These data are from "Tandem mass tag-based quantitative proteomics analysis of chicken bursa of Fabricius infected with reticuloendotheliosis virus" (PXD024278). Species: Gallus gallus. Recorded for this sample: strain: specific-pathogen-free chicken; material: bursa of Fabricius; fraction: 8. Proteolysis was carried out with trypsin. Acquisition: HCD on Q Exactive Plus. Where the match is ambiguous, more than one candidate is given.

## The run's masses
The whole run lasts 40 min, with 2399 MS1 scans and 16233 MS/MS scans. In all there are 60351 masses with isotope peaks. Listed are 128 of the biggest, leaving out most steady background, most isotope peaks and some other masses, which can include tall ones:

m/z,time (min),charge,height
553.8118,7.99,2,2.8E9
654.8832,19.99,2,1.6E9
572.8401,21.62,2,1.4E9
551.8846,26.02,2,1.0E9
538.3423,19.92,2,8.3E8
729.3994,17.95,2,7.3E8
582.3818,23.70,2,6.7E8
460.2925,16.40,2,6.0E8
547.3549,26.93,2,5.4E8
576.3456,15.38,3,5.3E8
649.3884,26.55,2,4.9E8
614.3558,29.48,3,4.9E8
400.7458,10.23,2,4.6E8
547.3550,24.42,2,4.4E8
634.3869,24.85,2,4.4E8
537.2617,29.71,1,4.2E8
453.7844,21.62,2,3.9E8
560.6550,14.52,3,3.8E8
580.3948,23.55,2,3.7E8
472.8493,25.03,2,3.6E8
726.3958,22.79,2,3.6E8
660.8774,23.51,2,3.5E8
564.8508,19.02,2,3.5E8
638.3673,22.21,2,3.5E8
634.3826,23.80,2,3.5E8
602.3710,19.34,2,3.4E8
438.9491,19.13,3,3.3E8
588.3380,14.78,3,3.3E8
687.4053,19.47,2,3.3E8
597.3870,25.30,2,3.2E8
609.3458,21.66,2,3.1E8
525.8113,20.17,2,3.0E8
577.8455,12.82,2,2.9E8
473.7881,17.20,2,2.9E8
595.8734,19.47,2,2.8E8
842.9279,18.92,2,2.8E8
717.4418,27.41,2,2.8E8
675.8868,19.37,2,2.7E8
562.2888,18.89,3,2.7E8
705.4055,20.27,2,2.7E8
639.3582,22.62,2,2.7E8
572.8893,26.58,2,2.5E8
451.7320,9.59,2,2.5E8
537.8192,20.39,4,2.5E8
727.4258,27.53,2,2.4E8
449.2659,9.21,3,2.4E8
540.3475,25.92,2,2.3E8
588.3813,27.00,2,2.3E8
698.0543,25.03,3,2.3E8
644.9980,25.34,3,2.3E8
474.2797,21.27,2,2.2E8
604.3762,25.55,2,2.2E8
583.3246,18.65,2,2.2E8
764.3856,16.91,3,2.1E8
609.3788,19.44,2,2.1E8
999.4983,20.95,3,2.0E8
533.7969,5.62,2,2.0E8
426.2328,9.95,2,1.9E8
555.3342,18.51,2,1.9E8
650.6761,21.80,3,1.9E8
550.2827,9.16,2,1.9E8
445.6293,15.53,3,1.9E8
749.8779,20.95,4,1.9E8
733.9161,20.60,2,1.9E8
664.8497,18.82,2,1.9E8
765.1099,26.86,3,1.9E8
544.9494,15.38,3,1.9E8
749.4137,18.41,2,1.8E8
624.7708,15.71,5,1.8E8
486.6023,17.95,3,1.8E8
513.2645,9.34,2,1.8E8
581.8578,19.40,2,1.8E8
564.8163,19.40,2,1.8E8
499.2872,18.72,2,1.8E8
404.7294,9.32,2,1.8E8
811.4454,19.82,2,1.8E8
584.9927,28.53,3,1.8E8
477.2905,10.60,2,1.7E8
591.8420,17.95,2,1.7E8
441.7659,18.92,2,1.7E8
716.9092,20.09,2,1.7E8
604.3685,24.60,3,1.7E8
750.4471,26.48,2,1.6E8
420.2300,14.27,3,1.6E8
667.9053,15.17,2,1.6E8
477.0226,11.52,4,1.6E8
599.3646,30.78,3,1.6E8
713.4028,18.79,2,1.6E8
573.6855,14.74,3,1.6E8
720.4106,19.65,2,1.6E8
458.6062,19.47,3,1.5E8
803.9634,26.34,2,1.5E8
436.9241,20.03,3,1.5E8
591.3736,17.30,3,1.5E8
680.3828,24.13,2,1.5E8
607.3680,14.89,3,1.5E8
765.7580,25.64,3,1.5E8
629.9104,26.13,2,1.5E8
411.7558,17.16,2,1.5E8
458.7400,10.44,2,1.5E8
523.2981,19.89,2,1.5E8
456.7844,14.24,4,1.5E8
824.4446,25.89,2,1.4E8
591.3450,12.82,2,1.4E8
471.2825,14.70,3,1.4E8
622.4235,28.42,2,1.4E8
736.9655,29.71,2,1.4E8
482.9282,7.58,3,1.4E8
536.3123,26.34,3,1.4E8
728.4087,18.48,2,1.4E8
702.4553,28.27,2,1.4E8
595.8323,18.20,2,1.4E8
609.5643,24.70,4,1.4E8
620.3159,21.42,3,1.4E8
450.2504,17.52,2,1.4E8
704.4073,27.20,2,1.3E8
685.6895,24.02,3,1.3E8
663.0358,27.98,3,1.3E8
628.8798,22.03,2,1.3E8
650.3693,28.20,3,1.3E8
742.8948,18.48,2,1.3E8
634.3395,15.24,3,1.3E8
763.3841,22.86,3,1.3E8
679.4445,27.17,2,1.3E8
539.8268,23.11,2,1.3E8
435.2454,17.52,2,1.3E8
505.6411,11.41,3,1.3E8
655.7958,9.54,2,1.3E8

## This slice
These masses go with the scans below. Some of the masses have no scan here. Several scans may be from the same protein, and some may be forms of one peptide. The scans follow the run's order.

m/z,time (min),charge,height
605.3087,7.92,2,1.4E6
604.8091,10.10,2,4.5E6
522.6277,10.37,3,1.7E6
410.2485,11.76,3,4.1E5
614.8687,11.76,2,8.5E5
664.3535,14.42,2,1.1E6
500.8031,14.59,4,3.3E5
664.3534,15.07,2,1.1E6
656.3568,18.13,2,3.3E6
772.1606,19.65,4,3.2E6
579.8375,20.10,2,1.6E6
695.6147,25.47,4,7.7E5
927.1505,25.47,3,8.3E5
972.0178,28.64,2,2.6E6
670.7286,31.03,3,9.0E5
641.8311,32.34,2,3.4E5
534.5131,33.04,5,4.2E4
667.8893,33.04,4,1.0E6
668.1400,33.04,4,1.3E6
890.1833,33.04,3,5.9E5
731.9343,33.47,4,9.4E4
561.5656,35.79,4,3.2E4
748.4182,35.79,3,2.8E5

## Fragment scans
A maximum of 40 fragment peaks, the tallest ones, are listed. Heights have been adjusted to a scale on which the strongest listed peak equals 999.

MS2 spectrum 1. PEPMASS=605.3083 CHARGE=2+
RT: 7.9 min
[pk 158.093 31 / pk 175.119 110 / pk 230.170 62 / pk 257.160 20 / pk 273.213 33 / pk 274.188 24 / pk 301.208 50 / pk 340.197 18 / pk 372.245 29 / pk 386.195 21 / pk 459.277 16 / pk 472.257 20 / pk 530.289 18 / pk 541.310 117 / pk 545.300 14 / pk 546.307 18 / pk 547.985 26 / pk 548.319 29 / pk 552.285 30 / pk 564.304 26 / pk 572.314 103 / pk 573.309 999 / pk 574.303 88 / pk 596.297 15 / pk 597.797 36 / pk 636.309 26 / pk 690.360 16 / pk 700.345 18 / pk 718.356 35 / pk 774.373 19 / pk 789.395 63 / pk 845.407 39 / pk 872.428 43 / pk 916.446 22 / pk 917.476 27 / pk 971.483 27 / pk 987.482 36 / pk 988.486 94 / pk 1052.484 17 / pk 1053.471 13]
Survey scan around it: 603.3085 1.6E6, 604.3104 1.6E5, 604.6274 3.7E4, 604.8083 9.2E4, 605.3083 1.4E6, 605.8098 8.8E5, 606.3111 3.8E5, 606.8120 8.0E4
Marked peaks:
158.093  y1-NH3
175.119  y1
230.170  intact tag
257.160  y2-NH3
273.213  a1
274.188  y2
301.208  b1
372.245  b2
459.277  b3
546.307  a4
572.314  y6-CH4SO
573.309  precursor-CH4SO 2+
574.303  b4
636.309  y6
690.360  a6
700.345  b6-H2O
718.356  b6
774.373  y8-CH4SO
789.395  b7
845.407  y9-CH4SO
872.428  b8-CH4SO
What it could be:
* (tmt)-AASN(deam)GSAM(ox)VR [firm, 99%]
Protein: Enhancer of mRNA-decapping protein 4 (EDC4, A0A1D5P1Q3)

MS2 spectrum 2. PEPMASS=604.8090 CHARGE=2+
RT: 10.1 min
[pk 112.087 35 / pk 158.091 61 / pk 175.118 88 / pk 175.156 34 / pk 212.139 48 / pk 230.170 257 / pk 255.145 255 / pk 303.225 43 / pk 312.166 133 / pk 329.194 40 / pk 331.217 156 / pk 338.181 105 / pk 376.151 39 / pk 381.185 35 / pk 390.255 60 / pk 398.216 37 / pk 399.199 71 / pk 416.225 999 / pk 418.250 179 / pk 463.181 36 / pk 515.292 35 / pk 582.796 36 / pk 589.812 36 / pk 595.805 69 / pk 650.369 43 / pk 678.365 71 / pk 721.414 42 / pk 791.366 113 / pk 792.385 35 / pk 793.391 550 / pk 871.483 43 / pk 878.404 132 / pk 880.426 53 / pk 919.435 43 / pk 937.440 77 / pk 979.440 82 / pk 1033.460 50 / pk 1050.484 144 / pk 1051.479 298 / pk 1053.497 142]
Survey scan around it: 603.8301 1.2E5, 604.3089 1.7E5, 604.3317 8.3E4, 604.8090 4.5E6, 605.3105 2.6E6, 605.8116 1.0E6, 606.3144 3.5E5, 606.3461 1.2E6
Marked peaks:
112.087  R-NH3 immonium
158.091  y1-NH3
175.118  y1
230.170  intact tag
255.145  y2-NH3
303.225  a1
312.166  y3-NH3
329.194  y3
331.217  b1
376.151  internal PYD
390.255  a2
398.216  y4-H2O
399.199  y4-NH3
416.225  y4
418.250  b2
463.181  internal SPYD
595.805  precursor-H2O 2+
650.369  a4
678.365  b4
791.366  y7
793.391  b5
878.404  y8
880.426  b6
919.435  b7-H2O
937.440  b7
What it could be:
* (tmt)-TSPYDSGPR [firm, 99%]
Protein: FAM20B, glycosaminoglycan xylosylkinase (FAM20B, F1NZJ0)

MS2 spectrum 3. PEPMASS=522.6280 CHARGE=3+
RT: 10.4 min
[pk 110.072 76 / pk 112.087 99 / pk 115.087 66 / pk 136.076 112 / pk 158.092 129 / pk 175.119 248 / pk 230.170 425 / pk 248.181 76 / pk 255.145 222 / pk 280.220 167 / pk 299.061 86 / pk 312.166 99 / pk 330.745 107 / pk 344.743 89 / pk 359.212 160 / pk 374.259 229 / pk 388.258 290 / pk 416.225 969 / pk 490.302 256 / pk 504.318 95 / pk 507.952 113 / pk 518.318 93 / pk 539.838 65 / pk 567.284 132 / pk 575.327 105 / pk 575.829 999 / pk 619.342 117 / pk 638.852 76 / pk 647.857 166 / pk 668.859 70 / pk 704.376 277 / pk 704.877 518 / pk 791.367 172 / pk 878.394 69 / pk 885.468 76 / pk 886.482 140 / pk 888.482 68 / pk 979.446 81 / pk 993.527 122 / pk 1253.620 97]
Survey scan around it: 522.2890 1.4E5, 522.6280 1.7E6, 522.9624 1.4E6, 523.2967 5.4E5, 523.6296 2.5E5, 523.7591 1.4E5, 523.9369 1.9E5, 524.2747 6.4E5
Against scan 2, this peptide measures about 357.26 Da heavier. Recurring here: scan 2's y1, y4, y7 and y8.
Marked peaks:
112.087  R-NH3 immonium
136.076  Y immonium
158.092  y1-NH3
175.119  y1
230.170  intact tag
255.145  y2-NH3
312.166  y3-NH3
344.743  b2 2+
388.258  b3 2+
416.225  y4
518.318  b5 2+
575.829  b6 2+
619.342  b7 2+
638.852  b8-H2O 2+
647.857  b8 2+
791.367  y7
878.394  y8
979.446  y9
What it could be:
* (tmt)-K(tmt)TSPYDSGPR [firm, 99%]
Protein: FAM20B, glycosaminoglycan xylosylkinase (FAM20B, F1NZJ0)

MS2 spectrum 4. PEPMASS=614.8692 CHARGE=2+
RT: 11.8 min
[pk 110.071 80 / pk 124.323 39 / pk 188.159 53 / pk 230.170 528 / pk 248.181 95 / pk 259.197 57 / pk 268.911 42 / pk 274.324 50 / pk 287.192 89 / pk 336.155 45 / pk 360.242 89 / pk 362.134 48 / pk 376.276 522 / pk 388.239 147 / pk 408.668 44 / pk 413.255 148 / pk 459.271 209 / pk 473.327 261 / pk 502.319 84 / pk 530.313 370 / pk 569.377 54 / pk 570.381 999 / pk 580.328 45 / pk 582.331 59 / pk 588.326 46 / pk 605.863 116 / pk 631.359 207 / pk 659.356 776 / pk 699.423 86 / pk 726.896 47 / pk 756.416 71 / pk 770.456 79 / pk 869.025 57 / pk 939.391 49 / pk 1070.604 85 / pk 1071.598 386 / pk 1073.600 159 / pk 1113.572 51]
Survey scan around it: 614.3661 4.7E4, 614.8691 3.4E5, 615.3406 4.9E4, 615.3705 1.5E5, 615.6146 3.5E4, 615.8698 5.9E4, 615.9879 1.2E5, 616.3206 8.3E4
Marked peaks:
230.170  intact tag
259.197  a1
287.192  b1
360.242  a2
376.276  y1
388.239  b2
459.271  b3
473.327  y2
502.319  a4
530.313  b4
570.381  y3
605.863  precursor-H2O 2+
631.359  a5
659.356  b5
699.423  y4
770.456  y5
What it could be:
* (tmt)-GTAAEPPK(tmt) [firm, 99%]
Protein: Ribosomal biogenesis factor (C8orf59, A0A3Q2UIR7)

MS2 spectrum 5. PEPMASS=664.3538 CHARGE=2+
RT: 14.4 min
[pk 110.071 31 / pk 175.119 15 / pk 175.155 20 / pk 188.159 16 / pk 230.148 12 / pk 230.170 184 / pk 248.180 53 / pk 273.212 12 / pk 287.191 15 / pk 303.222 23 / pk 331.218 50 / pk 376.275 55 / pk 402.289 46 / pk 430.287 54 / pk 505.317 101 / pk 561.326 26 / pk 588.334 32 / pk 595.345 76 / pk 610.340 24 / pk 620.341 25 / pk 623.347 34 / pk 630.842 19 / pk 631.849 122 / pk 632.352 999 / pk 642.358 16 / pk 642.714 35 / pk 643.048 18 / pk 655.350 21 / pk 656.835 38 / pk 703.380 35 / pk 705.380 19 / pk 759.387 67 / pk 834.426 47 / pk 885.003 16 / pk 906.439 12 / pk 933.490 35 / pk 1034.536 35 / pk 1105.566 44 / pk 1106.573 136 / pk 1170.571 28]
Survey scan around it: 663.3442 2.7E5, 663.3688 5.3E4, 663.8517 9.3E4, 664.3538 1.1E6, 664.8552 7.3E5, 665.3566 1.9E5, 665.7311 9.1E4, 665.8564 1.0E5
Marked peaks:
230.170  intact tag
303.222  a1
331.218  b1
376.275  y1
402.289  a2
430.287  b2
505.317  y2
561.326  b3
620.341  y3
632.352  precursor-CH4SO 2+
655.350  precursor-H2O 2+
703.380  y4-CH4SO
759.387  b5-CH4SO
834.426  y5-CH4SO
933.490  y6-CH4SO
What it could be:
* (tmt)-TVMM(ox)DEK(tmt) [firm, 98%]
Protein: Xanthine dehydrogenase/oxidase (XDH, P47990)

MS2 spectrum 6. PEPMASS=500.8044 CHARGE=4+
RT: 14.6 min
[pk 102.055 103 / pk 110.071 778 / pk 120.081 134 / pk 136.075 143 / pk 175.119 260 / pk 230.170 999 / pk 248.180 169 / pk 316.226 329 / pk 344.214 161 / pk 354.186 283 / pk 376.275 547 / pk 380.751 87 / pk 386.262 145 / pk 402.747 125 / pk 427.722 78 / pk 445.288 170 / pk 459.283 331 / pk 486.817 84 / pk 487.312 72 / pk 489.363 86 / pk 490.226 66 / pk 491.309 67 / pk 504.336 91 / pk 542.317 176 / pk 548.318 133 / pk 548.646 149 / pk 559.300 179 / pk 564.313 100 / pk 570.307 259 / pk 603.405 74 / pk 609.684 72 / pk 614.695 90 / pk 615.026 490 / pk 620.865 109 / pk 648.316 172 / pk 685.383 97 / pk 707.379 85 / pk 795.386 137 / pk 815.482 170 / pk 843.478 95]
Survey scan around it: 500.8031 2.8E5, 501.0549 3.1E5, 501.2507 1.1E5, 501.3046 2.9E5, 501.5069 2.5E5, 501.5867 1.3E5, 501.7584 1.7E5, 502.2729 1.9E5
Marked peaks:
102.055  E immonium
230.170  intact tag
316.226  y3 2+
376.275  y1
380.751  y4 2+
402.747  b3 2+
459.283  b4 2+
542.317  y7 2+
620.865  b7 2+
685.383  b8 2+
707.379  y10 2+
What it could be:
* (tmt)-K(tmt)C(cam)GLPPEEVRK(tmt) [fair, 70%]
Protein: Xanthine dehydrogenase/oxidase (XDH, P47990), if the peptide is right

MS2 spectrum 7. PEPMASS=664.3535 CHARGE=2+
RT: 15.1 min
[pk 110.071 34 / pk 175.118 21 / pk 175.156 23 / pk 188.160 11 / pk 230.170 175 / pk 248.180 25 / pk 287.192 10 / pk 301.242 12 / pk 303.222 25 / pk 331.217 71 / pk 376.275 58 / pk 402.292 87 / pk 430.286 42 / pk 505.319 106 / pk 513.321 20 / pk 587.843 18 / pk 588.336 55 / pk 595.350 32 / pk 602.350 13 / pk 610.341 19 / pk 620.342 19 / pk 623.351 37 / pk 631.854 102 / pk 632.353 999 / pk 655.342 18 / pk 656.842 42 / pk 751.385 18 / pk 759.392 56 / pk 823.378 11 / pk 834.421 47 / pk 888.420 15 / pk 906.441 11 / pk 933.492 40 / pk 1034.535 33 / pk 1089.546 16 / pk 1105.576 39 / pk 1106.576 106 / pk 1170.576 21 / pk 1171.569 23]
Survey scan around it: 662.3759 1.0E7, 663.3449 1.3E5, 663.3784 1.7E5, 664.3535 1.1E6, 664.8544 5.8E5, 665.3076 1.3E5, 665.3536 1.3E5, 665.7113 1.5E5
The same precursor as scan 5. A modification may sit on another residue here, which would move the fragments between the two sites. The peaks in common include that scan's b1, b2, y1, y2 and y3.
Marked peaks:
230.170  intact tag
303.222  a1
331.217  b1
376.275  y1
402.292  a2
430.286  b2
505.319  y2
513.321  b3-CH4SO
620.342  y3
632.353  precursor-CH4SO 2+
655.342  precursor-H2O 2+
751.385  y4
759.392  b5-CH4SO
823.378  b5
834.421  y5-CH4SO
933.492  y6-CH4SO
What it could be:
* (tmt)-TVM(ox)MDEK(tmt) [good, 95%]
Protein: Xanthine dehydrogenase/oxidase (XDH, P47990)

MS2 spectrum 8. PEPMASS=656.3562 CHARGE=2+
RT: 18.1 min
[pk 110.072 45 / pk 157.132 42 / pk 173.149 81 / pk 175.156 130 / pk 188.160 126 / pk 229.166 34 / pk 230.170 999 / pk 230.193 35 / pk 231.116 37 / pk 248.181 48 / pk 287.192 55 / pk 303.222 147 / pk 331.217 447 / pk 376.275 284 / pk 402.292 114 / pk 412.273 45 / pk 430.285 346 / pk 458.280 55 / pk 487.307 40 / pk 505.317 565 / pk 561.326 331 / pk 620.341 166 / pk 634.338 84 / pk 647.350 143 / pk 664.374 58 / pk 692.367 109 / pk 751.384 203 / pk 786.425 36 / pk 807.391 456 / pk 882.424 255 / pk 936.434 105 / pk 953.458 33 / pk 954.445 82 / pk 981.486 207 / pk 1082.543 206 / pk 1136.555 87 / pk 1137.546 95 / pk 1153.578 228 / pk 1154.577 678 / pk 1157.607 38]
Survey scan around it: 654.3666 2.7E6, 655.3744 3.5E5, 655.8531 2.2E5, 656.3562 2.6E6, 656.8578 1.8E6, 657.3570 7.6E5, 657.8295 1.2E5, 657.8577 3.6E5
Compared with scan 7, the neutral mass is about 15.99 Da lighter. Shared peaks include scan 7's b1, b2, y1, y2, y3 and y4. Moved by the same mass: scan 7's b5 to 807.391.
Marked peaks:
230.170  intact tag
231.116  internal VM
303.222  a1
331.217  b1
376.275  y1
402.292  a2
412.273  b2-H2O
430.285  b2
487.307  y2-H2O
505.317  y2
561.326  b3
620.341  y3
647.350  precursor-H2O 2+
664.374  a4
692.367  b4
751.384  y4
807.391  b5
882.424  y5
936.434  b6
981.486  y6
What it could be:
* (tmt)-TVMMDEK(tmt) [firm, 99%]
Protein: Xanthine dehydrogenase/oxidase (XDH, P47990)

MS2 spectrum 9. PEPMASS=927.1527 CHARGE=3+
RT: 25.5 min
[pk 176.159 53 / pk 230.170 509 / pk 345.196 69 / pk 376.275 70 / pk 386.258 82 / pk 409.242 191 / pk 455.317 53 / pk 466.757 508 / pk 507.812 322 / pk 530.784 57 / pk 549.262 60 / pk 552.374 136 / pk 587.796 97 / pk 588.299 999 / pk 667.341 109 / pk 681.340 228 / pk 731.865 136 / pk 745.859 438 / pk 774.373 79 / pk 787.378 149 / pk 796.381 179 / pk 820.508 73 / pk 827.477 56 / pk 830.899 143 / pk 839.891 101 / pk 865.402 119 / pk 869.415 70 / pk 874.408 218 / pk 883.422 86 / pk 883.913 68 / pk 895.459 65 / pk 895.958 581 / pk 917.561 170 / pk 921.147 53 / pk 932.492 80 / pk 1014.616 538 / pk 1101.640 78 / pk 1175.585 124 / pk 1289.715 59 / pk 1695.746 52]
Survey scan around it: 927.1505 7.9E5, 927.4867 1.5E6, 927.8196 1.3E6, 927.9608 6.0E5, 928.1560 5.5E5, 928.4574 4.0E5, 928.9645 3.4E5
Marked peaks:
230.170  intact tag
345.196  b1
409.242  b3 2+
455.317  internal PK(tmt)
466.757  b4 2+
507.812  y7 2+
530.784  b5 2+
588.299  b6 2+
681.340  b7 2+
745.859  b8 2+
787.378  b9-H2O 2+
796.381  b9 2+
820.508  y5
830.899  b10-H2O 2+
839.891  b10 2+
874.408  b11-H2O 2+
883.422  b11 2+
917.561  y6
921.147  precursor-H2O 3+
932.492  b4
1014.616  y7
1101.640  y8
1175.585  b6
1289.715  y10
What it could be:
* (tmt)-DK(tmt)DDQDWETSSPPK(tmt)PTVF [firm, 99%]
Protein: Death associated protein (DAP, A0A8V0X3T1)

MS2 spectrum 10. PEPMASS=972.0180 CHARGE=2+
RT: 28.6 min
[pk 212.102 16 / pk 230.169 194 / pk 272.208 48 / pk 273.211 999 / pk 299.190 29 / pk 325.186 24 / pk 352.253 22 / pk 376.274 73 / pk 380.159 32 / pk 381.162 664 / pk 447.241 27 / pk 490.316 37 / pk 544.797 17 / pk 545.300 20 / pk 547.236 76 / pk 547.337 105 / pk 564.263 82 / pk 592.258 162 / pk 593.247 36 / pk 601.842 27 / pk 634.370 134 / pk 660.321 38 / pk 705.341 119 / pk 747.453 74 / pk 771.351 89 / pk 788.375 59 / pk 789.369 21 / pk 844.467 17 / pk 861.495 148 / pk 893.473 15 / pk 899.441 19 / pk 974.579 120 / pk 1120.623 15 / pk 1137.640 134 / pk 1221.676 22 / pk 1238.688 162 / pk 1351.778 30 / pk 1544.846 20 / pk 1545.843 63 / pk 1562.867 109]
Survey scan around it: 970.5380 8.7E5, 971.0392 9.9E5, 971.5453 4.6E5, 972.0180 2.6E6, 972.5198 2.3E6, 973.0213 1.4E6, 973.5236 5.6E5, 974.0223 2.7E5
Marked peaks:
212.102  internal PN
230.169  intact tag
325.186  internal PNL
376.274  y1
381.162  b1
490.316  y2
547.337  y3
564.263  a3
592.258  b3
634.370  y4
705.341  b4
747.453  y5
788.375  b5-H2O
789.369  b5-NH3
844.467  y6-NH3
861.495  y6
974.579  y7
1120.623  y8-NH3
1137.640  y8
1238.688  y9
1351.778  y10
1544.846  y12-H2O
1545.843  y12-NH3
1562.867  y12
What it could be:
* (tmt)-C(triox)PNLTYLNLSGNK(tmt) [good, 90%]
Protein: Acidic leucine-rich nuclear phosphoprotein 32 family member E (ANP32E, Q5F4A3)

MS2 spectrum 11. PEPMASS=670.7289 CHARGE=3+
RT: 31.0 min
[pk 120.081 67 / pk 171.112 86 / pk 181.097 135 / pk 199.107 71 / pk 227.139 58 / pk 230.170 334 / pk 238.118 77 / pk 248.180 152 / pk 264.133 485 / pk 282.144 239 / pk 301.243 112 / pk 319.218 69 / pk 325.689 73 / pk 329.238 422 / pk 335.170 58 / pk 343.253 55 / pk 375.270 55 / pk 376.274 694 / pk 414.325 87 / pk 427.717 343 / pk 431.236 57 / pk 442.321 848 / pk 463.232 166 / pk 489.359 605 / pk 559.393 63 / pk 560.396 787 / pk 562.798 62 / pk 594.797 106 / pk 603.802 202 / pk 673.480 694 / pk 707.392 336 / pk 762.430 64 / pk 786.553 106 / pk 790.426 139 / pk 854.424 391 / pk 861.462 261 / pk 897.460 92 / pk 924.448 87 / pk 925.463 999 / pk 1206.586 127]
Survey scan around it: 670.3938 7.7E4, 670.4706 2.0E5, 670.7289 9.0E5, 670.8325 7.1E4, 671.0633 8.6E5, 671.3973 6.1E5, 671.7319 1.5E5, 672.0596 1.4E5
Marked peaks:
171.112  internal PT-CO
181.097  internal PT-H2O
199.107  internal PT
230.170  intact tag
343.253  b1
376.274  y1
489.359  y2
560.396  y3
673.480  y4
707.392  b5
790.426  b6-CH4SO
854.424  b6
861.462  b7-CH4SO
925.463  b7
What it could be:
* (tmt)-LSYGGM(ox)APTTILALK(tmt) [firm, 99%]
Protein: Xanthine dehydrogenase/oxidase (XDH, P47990)

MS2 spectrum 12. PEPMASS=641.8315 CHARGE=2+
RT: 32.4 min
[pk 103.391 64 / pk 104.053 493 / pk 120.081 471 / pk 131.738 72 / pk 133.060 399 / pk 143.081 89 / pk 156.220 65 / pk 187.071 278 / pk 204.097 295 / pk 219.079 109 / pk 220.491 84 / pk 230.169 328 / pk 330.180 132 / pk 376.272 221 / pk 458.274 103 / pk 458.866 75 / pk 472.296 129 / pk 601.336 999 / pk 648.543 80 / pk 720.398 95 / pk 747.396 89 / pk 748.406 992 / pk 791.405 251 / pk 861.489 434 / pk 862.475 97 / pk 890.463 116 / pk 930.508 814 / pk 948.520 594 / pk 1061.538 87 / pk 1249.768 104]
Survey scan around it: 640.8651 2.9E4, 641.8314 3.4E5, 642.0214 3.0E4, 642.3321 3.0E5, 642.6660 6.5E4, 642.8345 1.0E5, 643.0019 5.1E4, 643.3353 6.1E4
Marked peaks:
104.053  M immonium
120.081  F immonium
133.060  y1
187.071  y2-NH3
204.097  y2
219.079  internal SM
230.169  intact tag
472.296  b2
601.336  b3
748.406  b4
861.489  b5
930.508  b6-H2O
948.520  b6
1061.538  b7-H2O
What it could be:
* (tmt)-ELEFLSMAN [firm, 99%]
Protein: Acidic leucine-rich nuclear phosphoprotein 32 family member E (ANP32E, Q5F4A3)

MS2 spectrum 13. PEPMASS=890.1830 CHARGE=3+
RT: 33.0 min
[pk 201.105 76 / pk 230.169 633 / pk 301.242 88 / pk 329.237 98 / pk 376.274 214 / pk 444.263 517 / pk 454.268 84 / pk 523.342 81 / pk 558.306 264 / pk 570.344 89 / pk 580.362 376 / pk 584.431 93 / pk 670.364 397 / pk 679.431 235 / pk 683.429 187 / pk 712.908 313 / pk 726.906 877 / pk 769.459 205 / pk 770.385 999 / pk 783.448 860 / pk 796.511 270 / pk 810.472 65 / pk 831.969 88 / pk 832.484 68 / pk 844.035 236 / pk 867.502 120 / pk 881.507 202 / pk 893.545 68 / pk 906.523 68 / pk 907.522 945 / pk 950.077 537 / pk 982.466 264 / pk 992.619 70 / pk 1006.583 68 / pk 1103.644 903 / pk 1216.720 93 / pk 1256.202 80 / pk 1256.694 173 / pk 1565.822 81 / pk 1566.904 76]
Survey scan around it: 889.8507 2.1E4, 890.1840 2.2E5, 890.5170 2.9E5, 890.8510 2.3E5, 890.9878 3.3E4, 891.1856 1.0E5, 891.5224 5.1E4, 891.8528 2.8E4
Marked peaks:
230.169  intact tag
301.242  a1
329.237  b1
376.274  y1
444.263  b2
454.268  y6 2+
523.342  y2
558.306  b3
570.344  internal PDK(tmt)
580.362  y3
584.431  internal K(tmt)LI
670.364  b8 2+
679.431  y4
683.429  internal PDK(tmt)L
726.906  b9 2+
770.385  b5
783.448  b10 2+
796.511  internal PDK(tmt)LI
810.472  y5
831.969  b11 2+
844.035  y11 2+
881.507  b12 2+
907.522  y6
950.077  y13 2+
982.466  b7
1006.583  y7
1103.644  y8
1216.720  y9
What it could be:
* (tmt)-VDNPDPDK(tmt)LIPVPMVGFK(tmt) [firm, 99%]
Protein: 54 kDa nucleoporin (NUP54, F1NZ34)

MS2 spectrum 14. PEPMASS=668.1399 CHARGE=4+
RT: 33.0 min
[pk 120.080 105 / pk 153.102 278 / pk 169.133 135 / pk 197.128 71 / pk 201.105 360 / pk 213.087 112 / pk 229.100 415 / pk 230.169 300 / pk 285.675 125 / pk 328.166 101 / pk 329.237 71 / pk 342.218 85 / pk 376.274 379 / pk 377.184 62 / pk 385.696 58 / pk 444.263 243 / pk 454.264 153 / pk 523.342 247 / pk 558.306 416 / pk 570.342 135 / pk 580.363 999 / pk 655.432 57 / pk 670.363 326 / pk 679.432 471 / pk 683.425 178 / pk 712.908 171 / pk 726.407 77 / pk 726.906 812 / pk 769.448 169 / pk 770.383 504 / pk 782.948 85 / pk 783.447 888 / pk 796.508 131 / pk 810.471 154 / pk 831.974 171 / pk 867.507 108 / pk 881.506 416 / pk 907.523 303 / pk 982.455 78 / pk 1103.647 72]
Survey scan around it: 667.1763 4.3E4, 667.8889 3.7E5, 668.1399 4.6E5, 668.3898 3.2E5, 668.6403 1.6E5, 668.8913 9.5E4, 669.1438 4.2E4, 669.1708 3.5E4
Marked peaks:
120.080  F immonium
169.133  internal PV-CO
197.128  internal PV
201.105  internal PM-CO
213.087  internal PD
229.100  internal PM
230.169  intact tag
328.166  internal VPM
329.237  b1
376.274  y1
444.263  b2
454.264  y6 2+
523.342  y2
558.306  b3
570.342  internal PDK(tmt)
580.363  y3
670.363  b8 2+
679.432  y4
683.425  internal PDK(tmt)L
726.906  b9 2+
770.383  b5
783.447  b10 2+
796.508  internal PDK(tmt)LI
810.471  y5
831.974  b11 2+
881.506  b12 2+
907.523  y6
982.455  b7
1103.647  y8
What it could be:
* (tmt)-VDNPDPDK(tmt)LIPVPMVGFK(tmt) picked at isotope +1 [firm, 99%]
Protein: 54 kDa nucleoporin (NUP54, F1NZ34)

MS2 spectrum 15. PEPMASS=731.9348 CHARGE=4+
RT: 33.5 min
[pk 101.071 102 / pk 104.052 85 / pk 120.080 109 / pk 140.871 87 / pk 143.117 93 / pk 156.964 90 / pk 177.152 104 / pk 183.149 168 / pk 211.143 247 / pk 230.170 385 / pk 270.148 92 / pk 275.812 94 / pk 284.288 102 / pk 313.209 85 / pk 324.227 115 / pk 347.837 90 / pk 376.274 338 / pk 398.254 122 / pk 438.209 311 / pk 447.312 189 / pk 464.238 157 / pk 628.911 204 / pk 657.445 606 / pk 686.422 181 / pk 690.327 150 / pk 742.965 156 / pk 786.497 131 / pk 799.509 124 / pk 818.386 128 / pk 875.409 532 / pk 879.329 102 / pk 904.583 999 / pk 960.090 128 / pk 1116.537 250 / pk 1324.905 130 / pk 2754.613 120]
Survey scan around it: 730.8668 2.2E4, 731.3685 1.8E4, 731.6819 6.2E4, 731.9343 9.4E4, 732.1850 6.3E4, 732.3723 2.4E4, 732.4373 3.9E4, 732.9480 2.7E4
Marked peaks:
101.071  Q immonium
104.052  M immonium
183.149  internal PL-CO
211.143  internal PL
230.170  intact tag
324.227  internal PLL
376.274  y1
447.312  y2
464.238  b2
628.911  y7 2+
657.445  y4
686.422  y8 2+
690.327  b4
742.965  y9 2+
786.497  y5
799.509  y10 2+
818.386  b5
875.409  b6
904.583  y12 2+
960.090  y13-NH3 2+
1116.537  b8
What it could be:
* (tmt)-M(ox)SPEQGLQPLLLDK(tmt)LEPLAK(tmt) picked at isotope +1 [firm, 98%]
Protein: Ubiquitin carboxyl-terminal hydrolase 19 (USP19, A0A8V0ZMH9)

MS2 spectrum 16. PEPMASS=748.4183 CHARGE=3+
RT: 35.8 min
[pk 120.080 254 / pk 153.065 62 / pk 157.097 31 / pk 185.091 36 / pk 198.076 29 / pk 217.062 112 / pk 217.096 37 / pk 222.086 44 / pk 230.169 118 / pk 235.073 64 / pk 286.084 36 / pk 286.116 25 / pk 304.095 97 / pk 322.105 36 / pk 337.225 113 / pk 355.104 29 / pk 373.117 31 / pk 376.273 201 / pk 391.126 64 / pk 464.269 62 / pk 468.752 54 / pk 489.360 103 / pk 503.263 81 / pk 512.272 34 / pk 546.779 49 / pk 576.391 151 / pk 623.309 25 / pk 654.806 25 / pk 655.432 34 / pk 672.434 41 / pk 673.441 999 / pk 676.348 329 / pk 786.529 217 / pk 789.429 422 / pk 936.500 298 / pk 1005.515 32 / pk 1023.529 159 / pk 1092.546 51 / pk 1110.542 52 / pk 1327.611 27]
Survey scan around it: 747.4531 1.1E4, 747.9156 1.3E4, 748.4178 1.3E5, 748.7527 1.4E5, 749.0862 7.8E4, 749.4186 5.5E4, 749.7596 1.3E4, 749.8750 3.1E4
Marked peaks:
120.080  F immonium
157.097  internal SP-CO
185.091  internal SP
217.062  internal SM(ox)-H2O
230.169  intact tag
235.073  internal SM(ox)
304.095  internal SSM(ox)-H2O
322.105  internal SSM(ox)
337.225  y4 2+
376.273  y1
464.269  b2
489.360  y2
576.391  y3
655.432  y4-H2O
673.441  y4
676.348  b4
786.529  y5
789.429  b5
936.500  b6
1005.515  b7-H2O
1023.529  b7
1092.546  b8-H2O
What it could be:
* (tmt)-FSPDIFSSM(ox)SILPSLK(tmt) [firm, 99%]
Protein: Enhancer of mRNA-decapping protein 4 (EDC4, A0A1D5P1Q3)

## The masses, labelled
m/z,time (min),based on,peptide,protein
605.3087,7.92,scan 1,(tmt)-AASN(deam)GSAM(ox)VR,EDC4
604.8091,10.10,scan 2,(tmt)-TSPYDSGPR,FAM20B
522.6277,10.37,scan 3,(tmt)-K(tmt)TSPYDSGPR,FAM20B
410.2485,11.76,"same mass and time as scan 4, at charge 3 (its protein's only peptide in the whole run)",(tmt)-GTAAEPPK(tmt),C8orf59 (rests on one peptide)
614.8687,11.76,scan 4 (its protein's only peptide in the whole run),(tmt)-GTAAEPPK(tmt),C8orf59 (rests on one peptide)
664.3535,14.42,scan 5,(tmt)-TVMM(ox)DEK(tmt),XDH
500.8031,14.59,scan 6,(tmt)-K(tmt)C(cam)GLPPEEVRK(tmt) (uncertain),"XDH, if the peptide is right"
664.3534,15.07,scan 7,(tmt)-TVM(ox)MDEK(tmt),XDH
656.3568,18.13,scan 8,(tmt)-TVMMDEK(tmt),XDH
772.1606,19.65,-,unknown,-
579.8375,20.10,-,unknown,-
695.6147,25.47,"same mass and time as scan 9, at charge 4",(tmt)-DK(tmt)DDQDWETSSPPK(tmt)PTVF,DAP
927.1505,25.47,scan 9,(tmt)-DK(tmt)DDQDWETSSPPK(tmt)PTVF,DAP
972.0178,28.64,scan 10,(tmt)-C(triox)PNLTYLNLSGNK(tmt),ANP32E
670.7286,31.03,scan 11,(tmt)-LSYGGM(ox)APTTILALK(tmt),XDH
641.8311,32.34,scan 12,(tmt)-ELEFLSMAN,ANP32E
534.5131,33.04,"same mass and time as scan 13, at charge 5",(tmt)-VDNPDPDK(tmt)LIPVPMVGFK(tmt),NUP54
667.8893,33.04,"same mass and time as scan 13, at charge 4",(tmt)-VDNPDPDK(tmt)LIPVPMVGFK(tmt),NUP54
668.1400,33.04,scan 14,(tmt)-VDNPDPDK(tmt)LIPVPMVGFK(tmt) picked at isotope +1,NUP54
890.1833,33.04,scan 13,(tmt)-VDNPDPDK(tmt)LIPVPMVGFK(tmt),NUP54
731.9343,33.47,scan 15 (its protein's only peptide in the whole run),(tmt)-M(ox)SPEQGLQPLLLDK(tmt)LEPLAK(tmt) picked at isotope +1,USP19 (rests on one peptide)
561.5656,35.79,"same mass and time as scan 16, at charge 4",(tmt)-FSPDIFSSM(ox)SILPSLK(tmt),EDC4
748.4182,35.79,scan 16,(tmt)-FSPDIFSSM(ox)SILPSLK(tmt),EDC4

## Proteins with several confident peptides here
- Scans 1 and 16: 2 peptides of Enhancer of mRNA-decapping protein 4 (EDC4, A0A1D5P1Q3). These scans cover residues 150-159 and 395-410 of its 1403 residues.
- Scans 2 and 3: 2 peptides of FAM20B, glycosaminoglycan xylosylkinase (FAM20B, F1NZJ0). These scans cover residues 262-271 of its 409 residues.
- Scans 5, 7, 8 and 11: 2 peptides of Xanthine dehydrogenase/oxidase (XDH, P47990). These scans cover residues 408-414 and 480-494 of its 1358 residues. Scan 6 may belong here too.
- Scans 10 and 12: 2 peptides of Acidic leucine-rich nuclear phosphoprotein 32 family member E (ANP32E, Q5F4A3). These scans cover residues 43-51 and 87-99 of its 256 residues.